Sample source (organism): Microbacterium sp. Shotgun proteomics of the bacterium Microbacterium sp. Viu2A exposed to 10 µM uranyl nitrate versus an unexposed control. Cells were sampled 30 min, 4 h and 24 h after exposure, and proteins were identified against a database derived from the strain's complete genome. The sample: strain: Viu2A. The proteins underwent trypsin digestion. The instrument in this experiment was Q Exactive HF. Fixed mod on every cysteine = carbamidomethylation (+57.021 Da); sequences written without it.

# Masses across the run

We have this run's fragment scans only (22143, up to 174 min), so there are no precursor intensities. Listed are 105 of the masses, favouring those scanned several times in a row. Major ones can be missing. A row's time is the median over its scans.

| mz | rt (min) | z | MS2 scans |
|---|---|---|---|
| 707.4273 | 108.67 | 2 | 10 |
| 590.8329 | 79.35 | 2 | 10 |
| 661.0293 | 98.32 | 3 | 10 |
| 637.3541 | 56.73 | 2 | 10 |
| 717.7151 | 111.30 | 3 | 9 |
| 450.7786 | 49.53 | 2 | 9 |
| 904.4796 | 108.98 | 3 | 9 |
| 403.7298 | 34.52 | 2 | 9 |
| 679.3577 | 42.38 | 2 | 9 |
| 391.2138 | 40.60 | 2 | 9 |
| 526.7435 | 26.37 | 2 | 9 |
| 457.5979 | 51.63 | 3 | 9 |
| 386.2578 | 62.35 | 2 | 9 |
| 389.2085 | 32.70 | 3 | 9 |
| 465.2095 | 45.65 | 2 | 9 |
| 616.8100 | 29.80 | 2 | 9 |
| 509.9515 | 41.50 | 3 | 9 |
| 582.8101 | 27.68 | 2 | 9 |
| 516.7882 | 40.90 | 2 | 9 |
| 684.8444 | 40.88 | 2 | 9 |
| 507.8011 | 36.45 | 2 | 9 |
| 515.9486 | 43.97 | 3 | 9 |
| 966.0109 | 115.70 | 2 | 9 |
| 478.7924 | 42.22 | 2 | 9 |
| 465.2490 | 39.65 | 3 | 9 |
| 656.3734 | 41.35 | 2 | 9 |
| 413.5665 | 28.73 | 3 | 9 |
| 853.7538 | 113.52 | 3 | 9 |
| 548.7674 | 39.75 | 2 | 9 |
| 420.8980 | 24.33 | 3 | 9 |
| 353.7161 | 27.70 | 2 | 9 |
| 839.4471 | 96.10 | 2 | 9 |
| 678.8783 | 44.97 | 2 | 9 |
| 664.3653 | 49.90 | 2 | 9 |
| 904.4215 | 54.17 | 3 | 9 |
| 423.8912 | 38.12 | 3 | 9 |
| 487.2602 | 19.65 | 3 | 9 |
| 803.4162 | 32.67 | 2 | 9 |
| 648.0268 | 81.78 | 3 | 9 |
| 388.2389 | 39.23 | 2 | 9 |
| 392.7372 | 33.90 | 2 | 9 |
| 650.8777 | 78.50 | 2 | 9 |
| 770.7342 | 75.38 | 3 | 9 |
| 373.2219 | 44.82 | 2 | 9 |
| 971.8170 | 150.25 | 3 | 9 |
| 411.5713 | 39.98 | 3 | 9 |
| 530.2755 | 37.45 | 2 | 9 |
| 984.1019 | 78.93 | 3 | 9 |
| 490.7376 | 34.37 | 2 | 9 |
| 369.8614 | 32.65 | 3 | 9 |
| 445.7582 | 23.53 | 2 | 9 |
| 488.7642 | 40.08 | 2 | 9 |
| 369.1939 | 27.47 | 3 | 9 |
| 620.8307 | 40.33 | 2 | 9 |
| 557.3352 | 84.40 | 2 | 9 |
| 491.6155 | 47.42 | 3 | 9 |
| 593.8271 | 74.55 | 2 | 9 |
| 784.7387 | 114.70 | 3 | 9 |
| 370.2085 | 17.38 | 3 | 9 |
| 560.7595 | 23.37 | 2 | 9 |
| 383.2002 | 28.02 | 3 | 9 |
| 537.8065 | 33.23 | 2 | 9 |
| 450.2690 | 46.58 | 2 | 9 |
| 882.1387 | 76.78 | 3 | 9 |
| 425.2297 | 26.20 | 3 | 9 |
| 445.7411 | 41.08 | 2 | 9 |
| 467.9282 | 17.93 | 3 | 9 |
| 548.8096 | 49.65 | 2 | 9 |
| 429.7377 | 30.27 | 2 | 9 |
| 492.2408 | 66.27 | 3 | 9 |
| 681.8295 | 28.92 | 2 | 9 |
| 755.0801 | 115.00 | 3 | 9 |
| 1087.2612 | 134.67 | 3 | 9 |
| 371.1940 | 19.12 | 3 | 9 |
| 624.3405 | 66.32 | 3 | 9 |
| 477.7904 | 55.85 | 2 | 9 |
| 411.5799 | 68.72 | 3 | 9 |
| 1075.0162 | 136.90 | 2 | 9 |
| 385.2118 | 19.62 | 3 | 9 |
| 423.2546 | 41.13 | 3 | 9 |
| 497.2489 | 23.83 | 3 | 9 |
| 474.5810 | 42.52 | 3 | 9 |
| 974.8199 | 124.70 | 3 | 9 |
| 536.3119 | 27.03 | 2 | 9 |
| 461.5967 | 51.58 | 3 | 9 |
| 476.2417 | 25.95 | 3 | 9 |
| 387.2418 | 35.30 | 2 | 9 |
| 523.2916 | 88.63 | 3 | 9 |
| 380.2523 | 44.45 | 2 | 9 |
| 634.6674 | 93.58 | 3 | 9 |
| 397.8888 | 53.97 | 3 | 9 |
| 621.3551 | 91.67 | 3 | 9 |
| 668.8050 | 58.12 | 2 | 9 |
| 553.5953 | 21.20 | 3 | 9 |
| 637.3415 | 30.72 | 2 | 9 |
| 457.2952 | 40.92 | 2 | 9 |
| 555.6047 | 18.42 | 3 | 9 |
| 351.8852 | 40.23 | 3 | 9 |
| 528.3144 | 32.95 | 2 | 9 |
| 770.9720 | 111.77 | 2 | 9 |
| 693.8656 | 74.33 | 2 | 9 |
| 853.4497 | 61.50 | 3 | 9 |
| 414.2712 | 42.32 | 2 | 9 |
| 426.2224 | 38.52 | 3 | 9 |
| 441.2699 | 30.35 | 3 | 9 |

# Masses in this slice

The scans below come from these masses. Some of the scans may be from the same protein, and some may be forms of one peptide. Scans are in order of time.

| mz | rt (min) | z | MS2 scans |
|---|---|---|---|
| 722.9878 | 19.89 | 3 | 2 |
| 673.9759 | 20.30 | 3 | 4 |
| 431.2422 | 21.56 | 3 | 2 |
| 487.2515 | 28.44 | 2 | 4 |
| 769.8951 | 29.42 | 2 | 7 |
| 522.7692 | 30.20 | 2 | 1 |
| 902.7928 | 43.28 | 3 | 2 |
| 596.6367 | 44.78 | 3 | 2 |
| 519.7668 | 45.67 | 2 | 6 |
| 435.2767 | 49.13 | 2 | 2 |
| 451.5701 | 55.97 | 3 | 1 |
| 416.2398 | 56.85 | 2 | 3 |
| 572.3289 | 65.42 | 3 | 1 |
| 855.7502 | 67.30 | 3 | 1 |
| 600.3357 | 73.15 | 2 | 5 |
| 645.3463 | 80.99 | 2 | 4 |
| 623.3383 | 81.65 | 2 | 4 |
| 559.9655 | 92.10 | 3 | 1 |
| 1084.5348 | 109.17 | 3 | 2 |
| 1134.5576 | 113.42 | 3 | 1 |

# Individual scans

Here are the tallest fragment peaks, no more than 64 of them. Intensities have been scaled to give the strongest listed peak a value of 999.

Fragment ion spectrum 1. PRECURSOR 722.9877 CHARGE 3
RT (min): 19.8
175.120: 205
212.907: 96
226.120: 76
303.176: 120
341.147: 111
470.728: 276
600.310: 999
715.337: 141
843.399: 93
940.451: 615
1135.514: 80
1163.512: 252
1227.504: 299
Shortlist:
1. M(ox)DENTERTPHPQDPAEGAR	fairly confident, 90%
Source protein: Uncharacterized protein (F6W70_01750, A0A4Y4B9H1, Microbacterium maritypicum)
Peaks accounted for: {"y1": 175.120, "int PQ": 226.120, "y3": 303.176, "int PQD": 341.147, "y9(2+)": 470.728, "y6": 600.310, "y7": 715.337, "y8": 843.399, "y9": 940.451, "b10-CH4SO": 1163.512, "b10": 1227.504}

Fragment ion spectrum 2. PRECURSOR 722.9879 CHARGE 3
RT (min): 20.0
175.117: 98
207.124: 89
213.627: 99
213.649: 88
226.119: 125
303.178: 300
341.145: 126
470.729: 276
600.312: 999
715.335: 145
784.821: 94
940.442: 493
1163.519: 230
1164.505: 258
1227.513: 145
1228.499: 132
Same precursor as scan 1 and at about the same time. Recurring here: scan 1's b10, y1, y3, y6, y7, y9 and y9(2+).
Shortlist:
1. M(ox)DENTERTPHPQDPAEGAR	fairly confident, 90%
Source protein: Uncharacterized protein (F6W70_01750, A0A4Y4B9H1, Microbacterium maritypicum)
Peaks accounted for: {"y1": 175.117, "int PQ": 226.119, "y3": 303.178, "int PQD": 341.145, "y9(2+)": 470.729, "y6": 600.312, "y7": 715.335, "y9": 940.442, "b10": 1227.513}

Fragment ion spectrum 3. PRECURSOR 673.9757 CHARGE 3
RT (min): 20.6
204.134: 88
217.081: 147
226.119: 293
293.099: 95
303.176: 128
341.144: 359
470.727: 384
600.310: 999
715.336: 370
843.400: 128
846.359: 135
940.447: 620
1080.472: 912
Relative to scan 1, this peptide measures about 147.04 Da lighter. Recurring here: scan 1's y3, y6, y7, y8, y9 and y9(2+). Shifted by that mass: scan 1's b10 to 1080.472 (b9 here).
Shortlist:
1. DENTERTPHPQDPAEGAR	fairly confident, 90%
Source protein: Uncharacterized protein (F6W70_01750, A0A4Y4B9H1, Microbacterium maritypicum)
Peaks accounted for: {"a2": 217.081, "int PQ": 226.119, "y3": 303.176, "int PQD": 341.144, "y9(2+)": 470.727, "y6": 600.310, "y7": 715.336, "y8": 843.400, "b7": 846.359, "y9": 940.447, "b9": 1080.472}

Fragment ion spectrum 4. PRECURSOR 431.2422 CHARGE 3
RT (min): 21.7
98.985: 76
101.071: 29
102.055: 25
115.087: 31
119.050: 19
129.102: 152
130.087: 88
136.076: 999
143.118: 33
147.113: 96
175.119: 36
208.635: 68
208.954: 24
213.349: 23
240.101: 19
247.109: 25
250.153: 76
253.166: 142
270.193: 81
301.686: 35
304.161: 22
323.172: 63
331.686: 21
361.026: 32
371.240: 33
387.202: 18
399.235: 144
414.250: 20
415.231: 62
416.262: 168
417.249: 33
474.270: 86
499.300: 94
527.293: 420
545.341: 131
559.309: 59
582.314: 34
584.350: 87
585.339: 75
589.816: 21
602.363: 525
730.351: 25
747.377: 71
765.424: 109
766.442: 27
Shortlist:
1. LREQYGIREK	confident, 99%
Source protein: 30S ribosomal protein S4 (rpsD, A0ACD4BAF8, Microbacterium maritypicum)
Peaks accounted for: {"imm(Q)": 101.071, "imm(E)": 102.055, "y1-H2O": 129.102, "y1-NH3": 130.087, "imm(Y)": 136.076, "y1": 147.113, "b2-NH3": 253.166, "b2": 270.193, "y5(2+)": 301.686, "a3": 371.240, "b3": 399.235, "y3-H2O": 414.250, "y3-NH3": 415.231, "a4": 499.300, "b4": 527.293, "y4": 545.341, "y5-H2O": 584.350, "y5-NH3": 585.339, "y9(2+)": 589.816, "y5": 602.363, "b6-NH3": 730.351, "b6": 747.377, "y6": 765.424}

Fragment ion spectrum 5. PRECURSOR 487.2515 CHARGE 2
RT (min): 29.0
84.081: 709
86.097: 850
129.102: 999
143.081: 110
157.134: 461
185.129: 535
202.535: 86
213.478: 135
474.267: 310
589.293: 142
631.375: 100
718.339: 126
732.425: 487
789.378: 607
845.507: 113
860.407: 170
Shortlist:
1. LAAEDVAER	confident, 99%
Source protein: Stress-response A/B barrel domain-containing protein (MLI01_20760, A0A4Y4B5X2, Microbacterium maritypicum)
Peaks accounted for: {"imm(L/I)": 86.097, "int AA": 143.081, "a2": 157.134, "b2": 185.129, "y4": 474.267, "y5": 589.293, "y6": 718.339, "y7": 789.378, "y8": 860.407}

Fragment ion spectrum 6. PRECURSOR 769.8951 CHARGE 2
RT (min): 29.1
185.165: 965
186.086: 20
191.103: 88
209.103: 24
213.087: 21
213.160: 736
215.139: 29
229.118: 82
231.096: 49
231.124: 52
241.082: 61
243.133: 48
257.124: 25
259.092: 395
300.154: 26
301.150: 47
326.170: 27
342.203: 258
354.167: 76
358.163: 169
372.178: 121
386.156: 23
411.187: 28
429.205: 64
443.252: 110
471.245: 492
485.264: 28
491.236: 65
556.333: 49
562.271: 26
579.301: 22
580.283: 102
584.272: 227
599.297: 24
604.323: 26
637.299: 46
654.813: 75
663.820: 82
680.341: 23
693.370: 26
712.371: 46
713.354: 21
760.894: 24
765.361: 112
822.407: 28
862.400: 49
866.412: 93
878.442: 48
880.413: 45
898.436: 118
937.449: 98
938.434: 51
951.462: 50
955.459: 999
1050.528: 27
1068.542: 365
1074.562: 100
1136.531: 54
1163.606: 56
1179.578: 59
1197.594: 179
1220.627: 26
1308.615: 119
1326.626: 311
Shortlist:
1. LVEEIGEGKHAGQTA	confident, 99%
Source protein: Type 1 glutamine amidotransferase (NMQ05_13820, A0ACD4B430, Microbacterium maritypicum)
Peaks accounted for: {"a2": 185.165, "int GQ": 186.086, "y2": 191.103, "int HA": 209.103, "b2": 213.160, "int EI-CO": 215.139, "int VE": 229.118, "int EE-CO": 231.096, "int EE-H2O": 241.082, "int EI": 243.133, "int AGQ": 257.124, "int EE": 259.092, "int EIG": 300.154, "y3-H2O": 301.150, "b3": 342.203, "int EEI-H2O": 354.167, "int VEE": 358.163, "int EEI": 372.178, "y5-H2O": 429.205, "a4": 443.252, "b4": 471.245, "y6": 584.272, "y12(2+)": 599.297, "y13-H2O(2+)": 654.813, "y13(2+)": 663.820, "y7": 712.371, "y14(2+)": 713.354, "parent-H2O(2+)": 760.894, "y9": 898.436, "y10-H2O": 937.449, "y10-NH3": 938.434, "y10": 955.459, "y11-H2O": 1050.528, "y11": 1068.542, "b10-H2O": 1074.562, "b11": 1163.606, "y12-H2O": 1179.578, "y12": 1197.594, "b12": 1220.627, "y13-H2O": 1308.615, "y13": 1326.626}

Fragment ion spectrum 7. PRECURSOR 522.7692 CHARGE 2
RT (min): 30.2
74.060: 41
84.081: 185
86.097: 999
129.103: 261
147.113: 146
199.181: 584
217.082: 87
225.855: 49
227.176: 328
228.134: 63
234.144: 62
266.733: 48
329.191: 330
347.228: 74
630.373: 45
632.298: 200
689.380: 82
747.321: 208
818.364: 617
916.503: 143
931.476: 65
Shortlist:
1. LLADTSDGPR	fairly confident, 90%
Source protein: 3-dehydroquinate synthase (aroB, A0AAD3ZZV6, Microbacterium maritypicum)
Peaks accounted for: {"imm(T)": 74.060, "imm(L/I)": 86.097, "a2": 199.181, "int DT": 217.082, "b2": 227.176, "y3": 329.191, "y6": 632.298, "y7": 747.321, "y8": 818.364}

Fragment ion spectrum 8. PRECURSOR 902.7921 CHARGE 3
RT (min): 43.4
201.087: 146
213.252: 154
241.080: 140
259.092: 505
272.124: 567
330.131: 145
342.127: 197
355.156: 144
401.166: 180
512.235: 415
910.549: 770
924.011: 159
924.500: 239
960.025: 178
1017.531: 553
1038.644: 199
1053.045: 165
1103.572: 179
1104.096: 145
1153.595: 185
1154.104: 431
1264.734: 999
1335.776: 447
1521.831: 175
Shortlist:
1. AAEETTADAPVEADAPEKPAPLSAAKR	fairly confident, 90%
Source protein: RNA polymerase sigma factor (NMQ05_08380, A0ACD4BAZ8, Microbacterium maritypicum)
Peaks accounted for: {"int AE": 201.087, "int EE-H2O": 241.080, "int EE": 259.092, "b3": 272.124, "int AEE": 330.131, "b4": 401.166, "int PVEAD": 512.235, "y9": 910.549, "y18(2+)": 924.011, "y10": 1038.644, "y23(2+)": 1153.595, "y23(2+) iso1": 1154.104, "y12": 1264.734, "y13": 1335.776, "y15": 1521.831}

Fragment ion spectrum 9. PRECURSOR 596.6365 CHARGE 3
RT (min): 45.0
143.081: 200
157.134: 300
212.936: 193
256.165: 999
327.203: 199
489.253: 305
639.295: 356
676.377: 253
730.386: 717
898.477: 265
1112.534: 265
Shortlist:
1. AAIAALTGPQDEAEKM(ox)R	fairly confident, 90%
Source protein: Aminotransferase (F6W70_03125, A0AAD3ZZ84, Microbacterium maritypicum)
Peaks accounted for: {"b2": 143.081, "b3": 256.165, "b4": 327.203, "y11(2+)": 639.295, "y10-CH4SO": 1112.534}

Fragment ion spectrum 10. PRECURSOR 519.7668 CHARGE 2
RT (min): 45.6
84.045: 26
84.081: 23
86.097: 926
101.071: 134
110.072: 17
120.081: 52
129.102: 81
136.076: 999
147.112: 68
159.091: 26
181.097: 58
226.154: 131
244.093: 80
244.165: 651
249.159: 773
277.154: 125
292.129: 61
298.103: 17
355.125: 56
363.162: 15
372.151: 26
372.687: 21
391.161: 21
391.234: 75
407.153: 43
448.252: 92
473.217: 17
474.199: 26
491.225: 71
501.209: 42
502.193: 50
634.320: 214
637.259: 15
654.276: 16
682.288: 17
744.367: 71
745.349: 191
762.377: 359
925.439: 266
Shortlist:
1. IYQDAGFPK	confident, 99%
Source protein: NAD-dependent succinate-semialdehyde dehydrogenase (F6W70_03230, A0AAD3X368, Microbacterium maritypicum)
Peaks accounted for: {"imm(Q-NH3)": 84.045, "imm(K-NH3)": 84.081, "imm(L/I)": 86.097, "imm(Q)": 101.071, "imm(F)": 120.081, "y1-H2O": 129.102, "imm(Y)": 136.076, "y1": 147.112, "y2-H2O": 226.154, "int QD": 244.093, "y2": 244.165, "a2": 249.159, "b2": 277.154, "int YQ": 292.129, "int QDAG": 372.151, "y7-H2O(2+)": 372.687, "int DAGF": 391.161, "y3": 391.234, "int YQD": 407.153, "y4": 448.252, "y6": 634.320, "y7-H2O": 744.367, "y7-NH3": 745.349, "y7": 762.377, "y8": 925.439}

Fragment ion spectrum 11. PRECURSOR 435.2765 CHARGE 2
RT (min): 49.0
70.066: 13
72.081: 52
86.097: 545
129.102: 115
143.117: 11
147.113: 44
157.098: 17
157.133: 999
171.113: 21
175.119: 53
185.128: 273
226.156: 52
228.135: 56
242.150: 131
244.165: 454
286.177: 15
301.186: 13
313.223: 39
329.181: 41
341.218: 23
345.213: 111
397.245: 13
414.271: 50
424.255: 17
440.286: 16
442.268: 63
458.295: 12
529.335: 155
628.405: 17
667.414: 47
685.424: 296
Shortlist:
1. ALGVALTPK	confident, 99%
Source protein: 30S ribosomal protein S4 (rpsD, A0ACD4BAF8, Microbacterium maritypicum)
Peaks accounted for: {"imm(P)": 70.066, "imm(V)": 72.081, "imm(L/I)": 86.097, "y1-H2O": 129.102, "int LG-CO": 143.117, "y1": 147.113, "int GV": 157.098, "a2": 157.133, "int LG": 171.113, "b2": 185.128, "y2-H2O": 226.156, "int GVA": 228.135, "b3": 242.150, "y2": 244.165, "int ALT": 286.177, "a4": 313.223, "b4": 341.218, "y3": 345.213, "y4-H2O": 440.286, "y4": 458.295, "y5": 529.335, "y6": 628.405, "y7-H2O": 667.414, "y7": 685.424}

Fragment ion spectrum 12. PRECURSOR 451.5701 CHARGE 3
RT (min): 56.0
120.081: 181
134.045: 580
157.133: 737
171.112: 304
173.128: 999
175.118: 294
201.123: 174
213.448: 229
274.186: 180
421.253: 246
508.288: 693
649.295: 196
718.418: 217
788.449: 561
Shortlist:
1. TFRDEPVSFVR	confident, 99%
Source protein: tRNA (guanine-N(7)-)-methyltransferase (trmB, A0AAD3X485, Microbacterium maritypicum)
Peaks accounted for: {"imm(F)": 120.081, "y1": 175.118, "y2": 274.186, "y3": 421.253, "y4": 508.288, "b5": 649.295}

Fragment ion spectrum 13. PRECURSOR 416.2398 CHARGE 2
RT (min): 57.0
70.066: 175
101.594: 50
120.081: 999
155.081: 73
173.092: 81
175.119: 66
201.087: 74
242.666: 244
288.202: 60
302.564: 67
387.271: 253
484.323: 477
Shortlist:
1. EAFPVIR	confident, 99%
Source protein: Phenylacetate-coenzyme A ligase (MLI01_12730, A0A4Y4B3Q9, Microbacterium maritypicum)
Peaks accounted for: {"imm(P)": 70.066, "imm(F)": 120.081, "a2": 173.092, "y1": 175.119, "b2": 201.087, "y4(2+)": 242.666, "y2": 288.202, "y3": 387.271, "y4": 484.323}

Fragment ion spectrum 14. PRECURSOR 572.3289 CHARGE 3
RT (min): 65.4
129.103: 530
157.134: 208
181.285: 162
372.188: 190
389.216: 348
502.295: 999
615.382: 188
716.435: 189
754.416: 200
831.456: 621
Shortlist:
1. QTGKTAIAIDTIINQK	fairly confident, 90%
Source protein: F0F1 ATP synthase subunit alpha (atpA, A0ACD4B1R8, Microbacterium maritypicum)
Peaks accounted for: {"y1-H2O": 129.103, "y3-NH3": 372.188, "y3": 389.216, "y4": 502.295, "y5": 615.382, "y6": 716.435, "b8-NH3": 754.416, "y7": 831.456}

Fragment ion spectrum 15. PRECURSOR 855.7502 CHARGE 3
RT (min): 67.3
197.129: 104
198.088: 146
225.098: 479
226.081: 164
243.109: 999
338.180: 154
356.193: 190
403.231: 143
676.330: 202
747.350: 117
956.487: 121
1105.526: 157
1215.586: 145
Shortlist:
1. QNIPVFARGEGAASGDTFASADNAAK	tentative, 60%
Source protein: Transketolase (F6W70_09390, A0AAD4A0F8, Microbacterium maritypicum), if the peptide is right
Peaks accounted for: {"int PV": 197.129, "b2-H2O": 225.098, "b2-NH3": 226.081, "b2": 243.109, "b3-H2O": 338.180, "b3": 356.193, "y4": 403.231, "y7": 676.330, "y23(2+)": 1105.526}

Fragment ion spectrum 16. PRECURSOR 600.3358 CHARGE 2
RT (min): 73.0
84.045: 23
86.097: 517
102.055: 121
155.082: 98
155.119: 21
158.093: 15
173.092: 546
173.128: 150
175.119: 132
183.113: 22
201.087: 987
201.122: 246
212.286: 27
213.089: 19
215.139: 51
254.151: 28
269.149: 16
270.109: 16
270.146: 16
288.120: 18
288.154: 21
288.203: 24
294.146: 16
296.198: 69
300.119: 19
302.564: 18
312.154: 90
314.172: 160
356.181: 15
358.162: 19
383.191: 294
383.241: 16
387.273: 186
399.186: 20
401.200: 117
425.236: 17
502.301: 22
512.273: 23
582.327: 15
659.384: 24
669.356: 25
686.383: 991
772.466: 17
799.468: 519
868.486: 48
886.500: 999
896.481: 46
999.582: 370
Shortlist:
1. AELSISPDVIR	confident, 99%
Source protein: F0F1 ATP synthase subunit alpha (atpA, A0ACD4B1R8, Microbacterium maritypicum)
Peaks accounted for: {"imm(E-H2O)": 84.045, "imm(L/I)": 86.097, "imm(E)": 102.055, "y1-NH3": 158.093, "a2": 173.092, "int LS-CO": 173.128, "y1": 175.119, "int LS-H2O": 183.113, "b2": 201.087, "int LS": 201.122, "int PD": 213.089, "int SIS-H2O": 270.146, "int SIS": 288.154, "y2": 288.203, "int SPD": 300.119, "int PDV": 312.154, "b3": 314.172, "b4-H2O": 383.191, "y3": 387.273, "int SPDV": 399.186, "b4": 401.200, "y4": 502.301, "y5-NH3": 582.327, "y6-NH3": 669.356, "y6": 686.383, "y7": 799.468, "y8-H2O": 868.486, "y8": 886.500, "y9": 999.582}

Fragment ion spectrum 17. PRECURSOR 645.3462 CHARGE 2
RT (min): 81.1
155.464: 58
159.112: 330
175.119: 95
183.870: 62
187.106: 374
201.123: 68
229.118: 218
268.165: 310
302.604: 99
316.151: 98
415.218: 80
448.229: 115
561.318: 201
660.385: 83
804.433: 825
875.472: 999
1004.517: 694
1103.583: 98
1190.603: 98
Shortlist:
1. VSVEAGSVLSWR	confident, 99%
Source protein: Transketolase (F6W70_09390, A0AAD4A0F8, Microbacterium maritypicum)
Peaks accounted for: {"a2": 159.112, "y1": 175.119, "b2": 187.106, "int LS": 201.123, "int VE": 229.118, "b3-H2O": 268.165, "int SVE": 316.151, "b4": 415.218, "y3": 448.229, "y4": 561.318, "y5": 660.385, "y7": 804.433, "y8": 875.472, "y9": 1004.517, "y10": 1103.583, "y11": 1190.603}

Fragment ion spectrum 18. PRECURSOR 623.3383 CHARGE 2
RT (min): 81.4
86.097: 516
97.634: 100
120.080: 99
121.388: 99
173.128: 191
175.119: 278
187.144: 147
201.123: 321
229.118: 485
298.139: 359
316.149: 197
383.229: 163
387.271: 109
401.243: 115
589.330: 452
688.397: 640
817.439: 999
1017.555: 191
Shortlist:
1. LDSIEVSDVLR	confident, 99%
Source protein: F0F1 ATP synthase subunit alpha (atpA, A0ACD4B1R8, Microbacterium maritypicum)
Peaks accounted for: {"imm(L/I)": 86.097, "y1": 175.119, "a2": 201.123, "b2": 229.118, "b3-H2O": 298.139, "b3": 316.149, "y3": 387.271, "y5": 589.330, "y6": 688.397, "y7": 817.439, "y9": 1017.555}

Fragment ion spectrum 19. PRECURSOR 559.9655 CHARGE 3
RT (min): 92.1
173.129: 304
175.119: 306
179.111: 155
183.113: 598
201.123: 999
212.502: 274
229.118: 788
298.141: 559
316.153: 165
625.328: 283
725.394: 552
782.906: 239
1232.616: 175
Compared with scan 18, the neutral mass is about 432.21 Da heavier. The peaks in common include scan 18's b2, b3 and y1.
Shortlist:
1. LDSIEVSDVLRFER	fairly confident, 90%
Source protein: F0F1 ATP synthase subunit alpha (atpA, A0ACD4B1R8, Microbacterium maritypicum)
Peaks accounted for: {"y1": 175.119, "a2": 201.123, "b2": 229.118, "b3-H2O": 298.141, "b3": 316.153, "y10(2+)": 625.328, "y12(2+)": 725.394, "y13(2+)": 782.906, "y10-NH3": 1232.616}

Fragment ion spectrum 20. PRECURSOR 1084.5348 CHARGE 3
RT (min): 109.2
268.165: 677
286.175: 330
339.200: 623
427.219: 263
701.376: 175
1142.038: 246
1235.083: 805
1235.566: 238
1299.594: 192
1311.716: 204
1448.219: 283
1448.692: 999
Shortlist:
1. VVSAPSLEWFDEQDAEYRESVLPASVTAR	tentative, 60%
Source protein: Transketolase (F6W70_09390, A0AAD4A0F8, Microbacterium maritypicum), if the peptide is right
Peaks accounted for: {"b3-H2O": 268.165, "b3": 286.175, "b4-H2O": 339.200, "int PSLE": 427.219, "y20(2+)": 1142.038, "y21(2+)": 1235.083, "y22(2+)": 1299.594, "y25(2+)": 1448.219}

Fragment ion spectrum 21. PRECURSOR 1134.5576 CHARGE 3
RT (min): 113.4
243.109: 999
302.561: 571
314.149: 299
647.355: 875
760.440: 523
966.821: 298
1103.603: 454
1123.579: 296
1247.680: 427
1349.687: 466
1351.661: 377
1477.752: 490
Shortlist:
1. NAGATWVDEEVVVDEGLVSSRTPDDLPAFNAK	tentative, 60%
Source protein: Type 1 glutamine amidotransferase (NMQ05_13820, A0ACD4B430, Microbacterium maritypicum), if the peptide is right
Peaks accounted for: {"b3": 243.109, "b4": 314.149, "y6": 647.355, "y7": 760.440, "y25(2+)": 1351.661}

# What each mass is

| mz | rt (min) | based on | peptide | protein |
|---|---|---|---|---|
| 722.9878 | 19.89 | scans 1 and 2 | M(ox)DENTERTPHPQDPAEGAR | Uncharacterized protein (A0A4Y4B9H1) |
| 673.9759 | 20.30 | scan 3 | DENTERTPHPQDPAEGAR | Uncharacterized protein (A0A4Y4B9H1) |
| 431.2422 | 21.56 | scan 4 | LREQYGIREK | rpsD |
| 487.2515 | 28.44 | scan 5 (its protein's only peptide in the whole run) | LAAEDVAER | Stress-response A/B barrel domain-containing protein (A0A4Y4B5X2) (rests on one peptide) |
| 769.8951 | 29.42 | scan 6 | LVEEIGEGKHAGQTA | Type 1 glutamine amidotransferase (A0ACD4B430) |
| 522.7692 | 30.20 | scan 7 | LLADTSDGPR | aroB |
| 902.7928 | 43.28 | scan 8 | AAEETTADAPVEADAPEKPAPLSAAKR | RNA polymerase sigma factor (A0ACD4BAZ8) |
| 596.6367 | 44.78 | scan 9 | AAIAALTGPQDEAEKM(ox)R | Aminotransferase (A0AAD3ZZ84) |
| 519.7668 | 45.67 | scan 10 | IYQDAGFPK | NAD-dependent succinate-semialdehyde dehydrogenase (A0AAD3X368) |
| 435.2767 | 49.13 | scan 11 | ALGVALTPK | rpsD |
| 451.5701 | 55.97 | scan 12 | TFRDEPVSFVR | trmB |
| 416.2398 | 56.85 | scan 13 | EAFPVIR | Phenylacetate-coenzyme A ligase (A0A4Y4B3Q9) |
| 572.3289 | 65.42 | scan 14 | QTGKTAIAIDTIINQK | atpA |
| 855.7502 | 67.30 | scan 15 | QNIPVFARGEGAASGDTFASADNAAK (uncertain) | Transketolase (A0AAD4A0F8), if the peptide is right |
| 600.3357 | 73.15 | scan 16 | AELSISPDVIR | atpA |
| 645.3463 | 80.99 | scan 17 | VSVEAGSVLSWR | Transketolase (A0AAD4A0F8) |
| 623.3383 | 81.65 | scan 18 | LDSIEVSDVLR | atpA |
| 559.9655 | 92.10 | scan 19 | LDSIEVSDVLRFER | atpA |
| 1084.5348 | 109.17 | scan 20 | VVSAPSLEWFDEQDAEYRESVLPASVTAR (uncertain) | Transketolase (A0AAD4A0F8), if the peptide is right |
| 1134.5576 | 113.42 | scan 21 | NAGATWVDEEVVVDEGLVSSRTPDDLPAFNAK (uncertain) | Type 1 glutamine amidotransferase (A0ACD4B430), if the peptide is right |

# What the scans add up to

- Scans 1, 2 and 3: 2 peptides of Uncharacterized protein (F6W70_01750, A0A4Y4B9H1, Microbacterium maritypicum). These scans cover residues 1-19 of its 95 residues.
- Scans 4 and 11: 2 peptides of 30S ribosomal protein S4 (rpsD, A0ACD4BAF8, Microbacterium maritypicum). These scans cover residues 16-24 and 60-69 of its 209 residues.
- Scans 14, 16, 18 and 19: 4 peptides of F0F1 ATP synthase subunit alpha (atpA, A0ACD4B1R8, Microbacterium maritypicum). These scans cover residues 2-12, 176-191 and 457-470 of its 546 residues.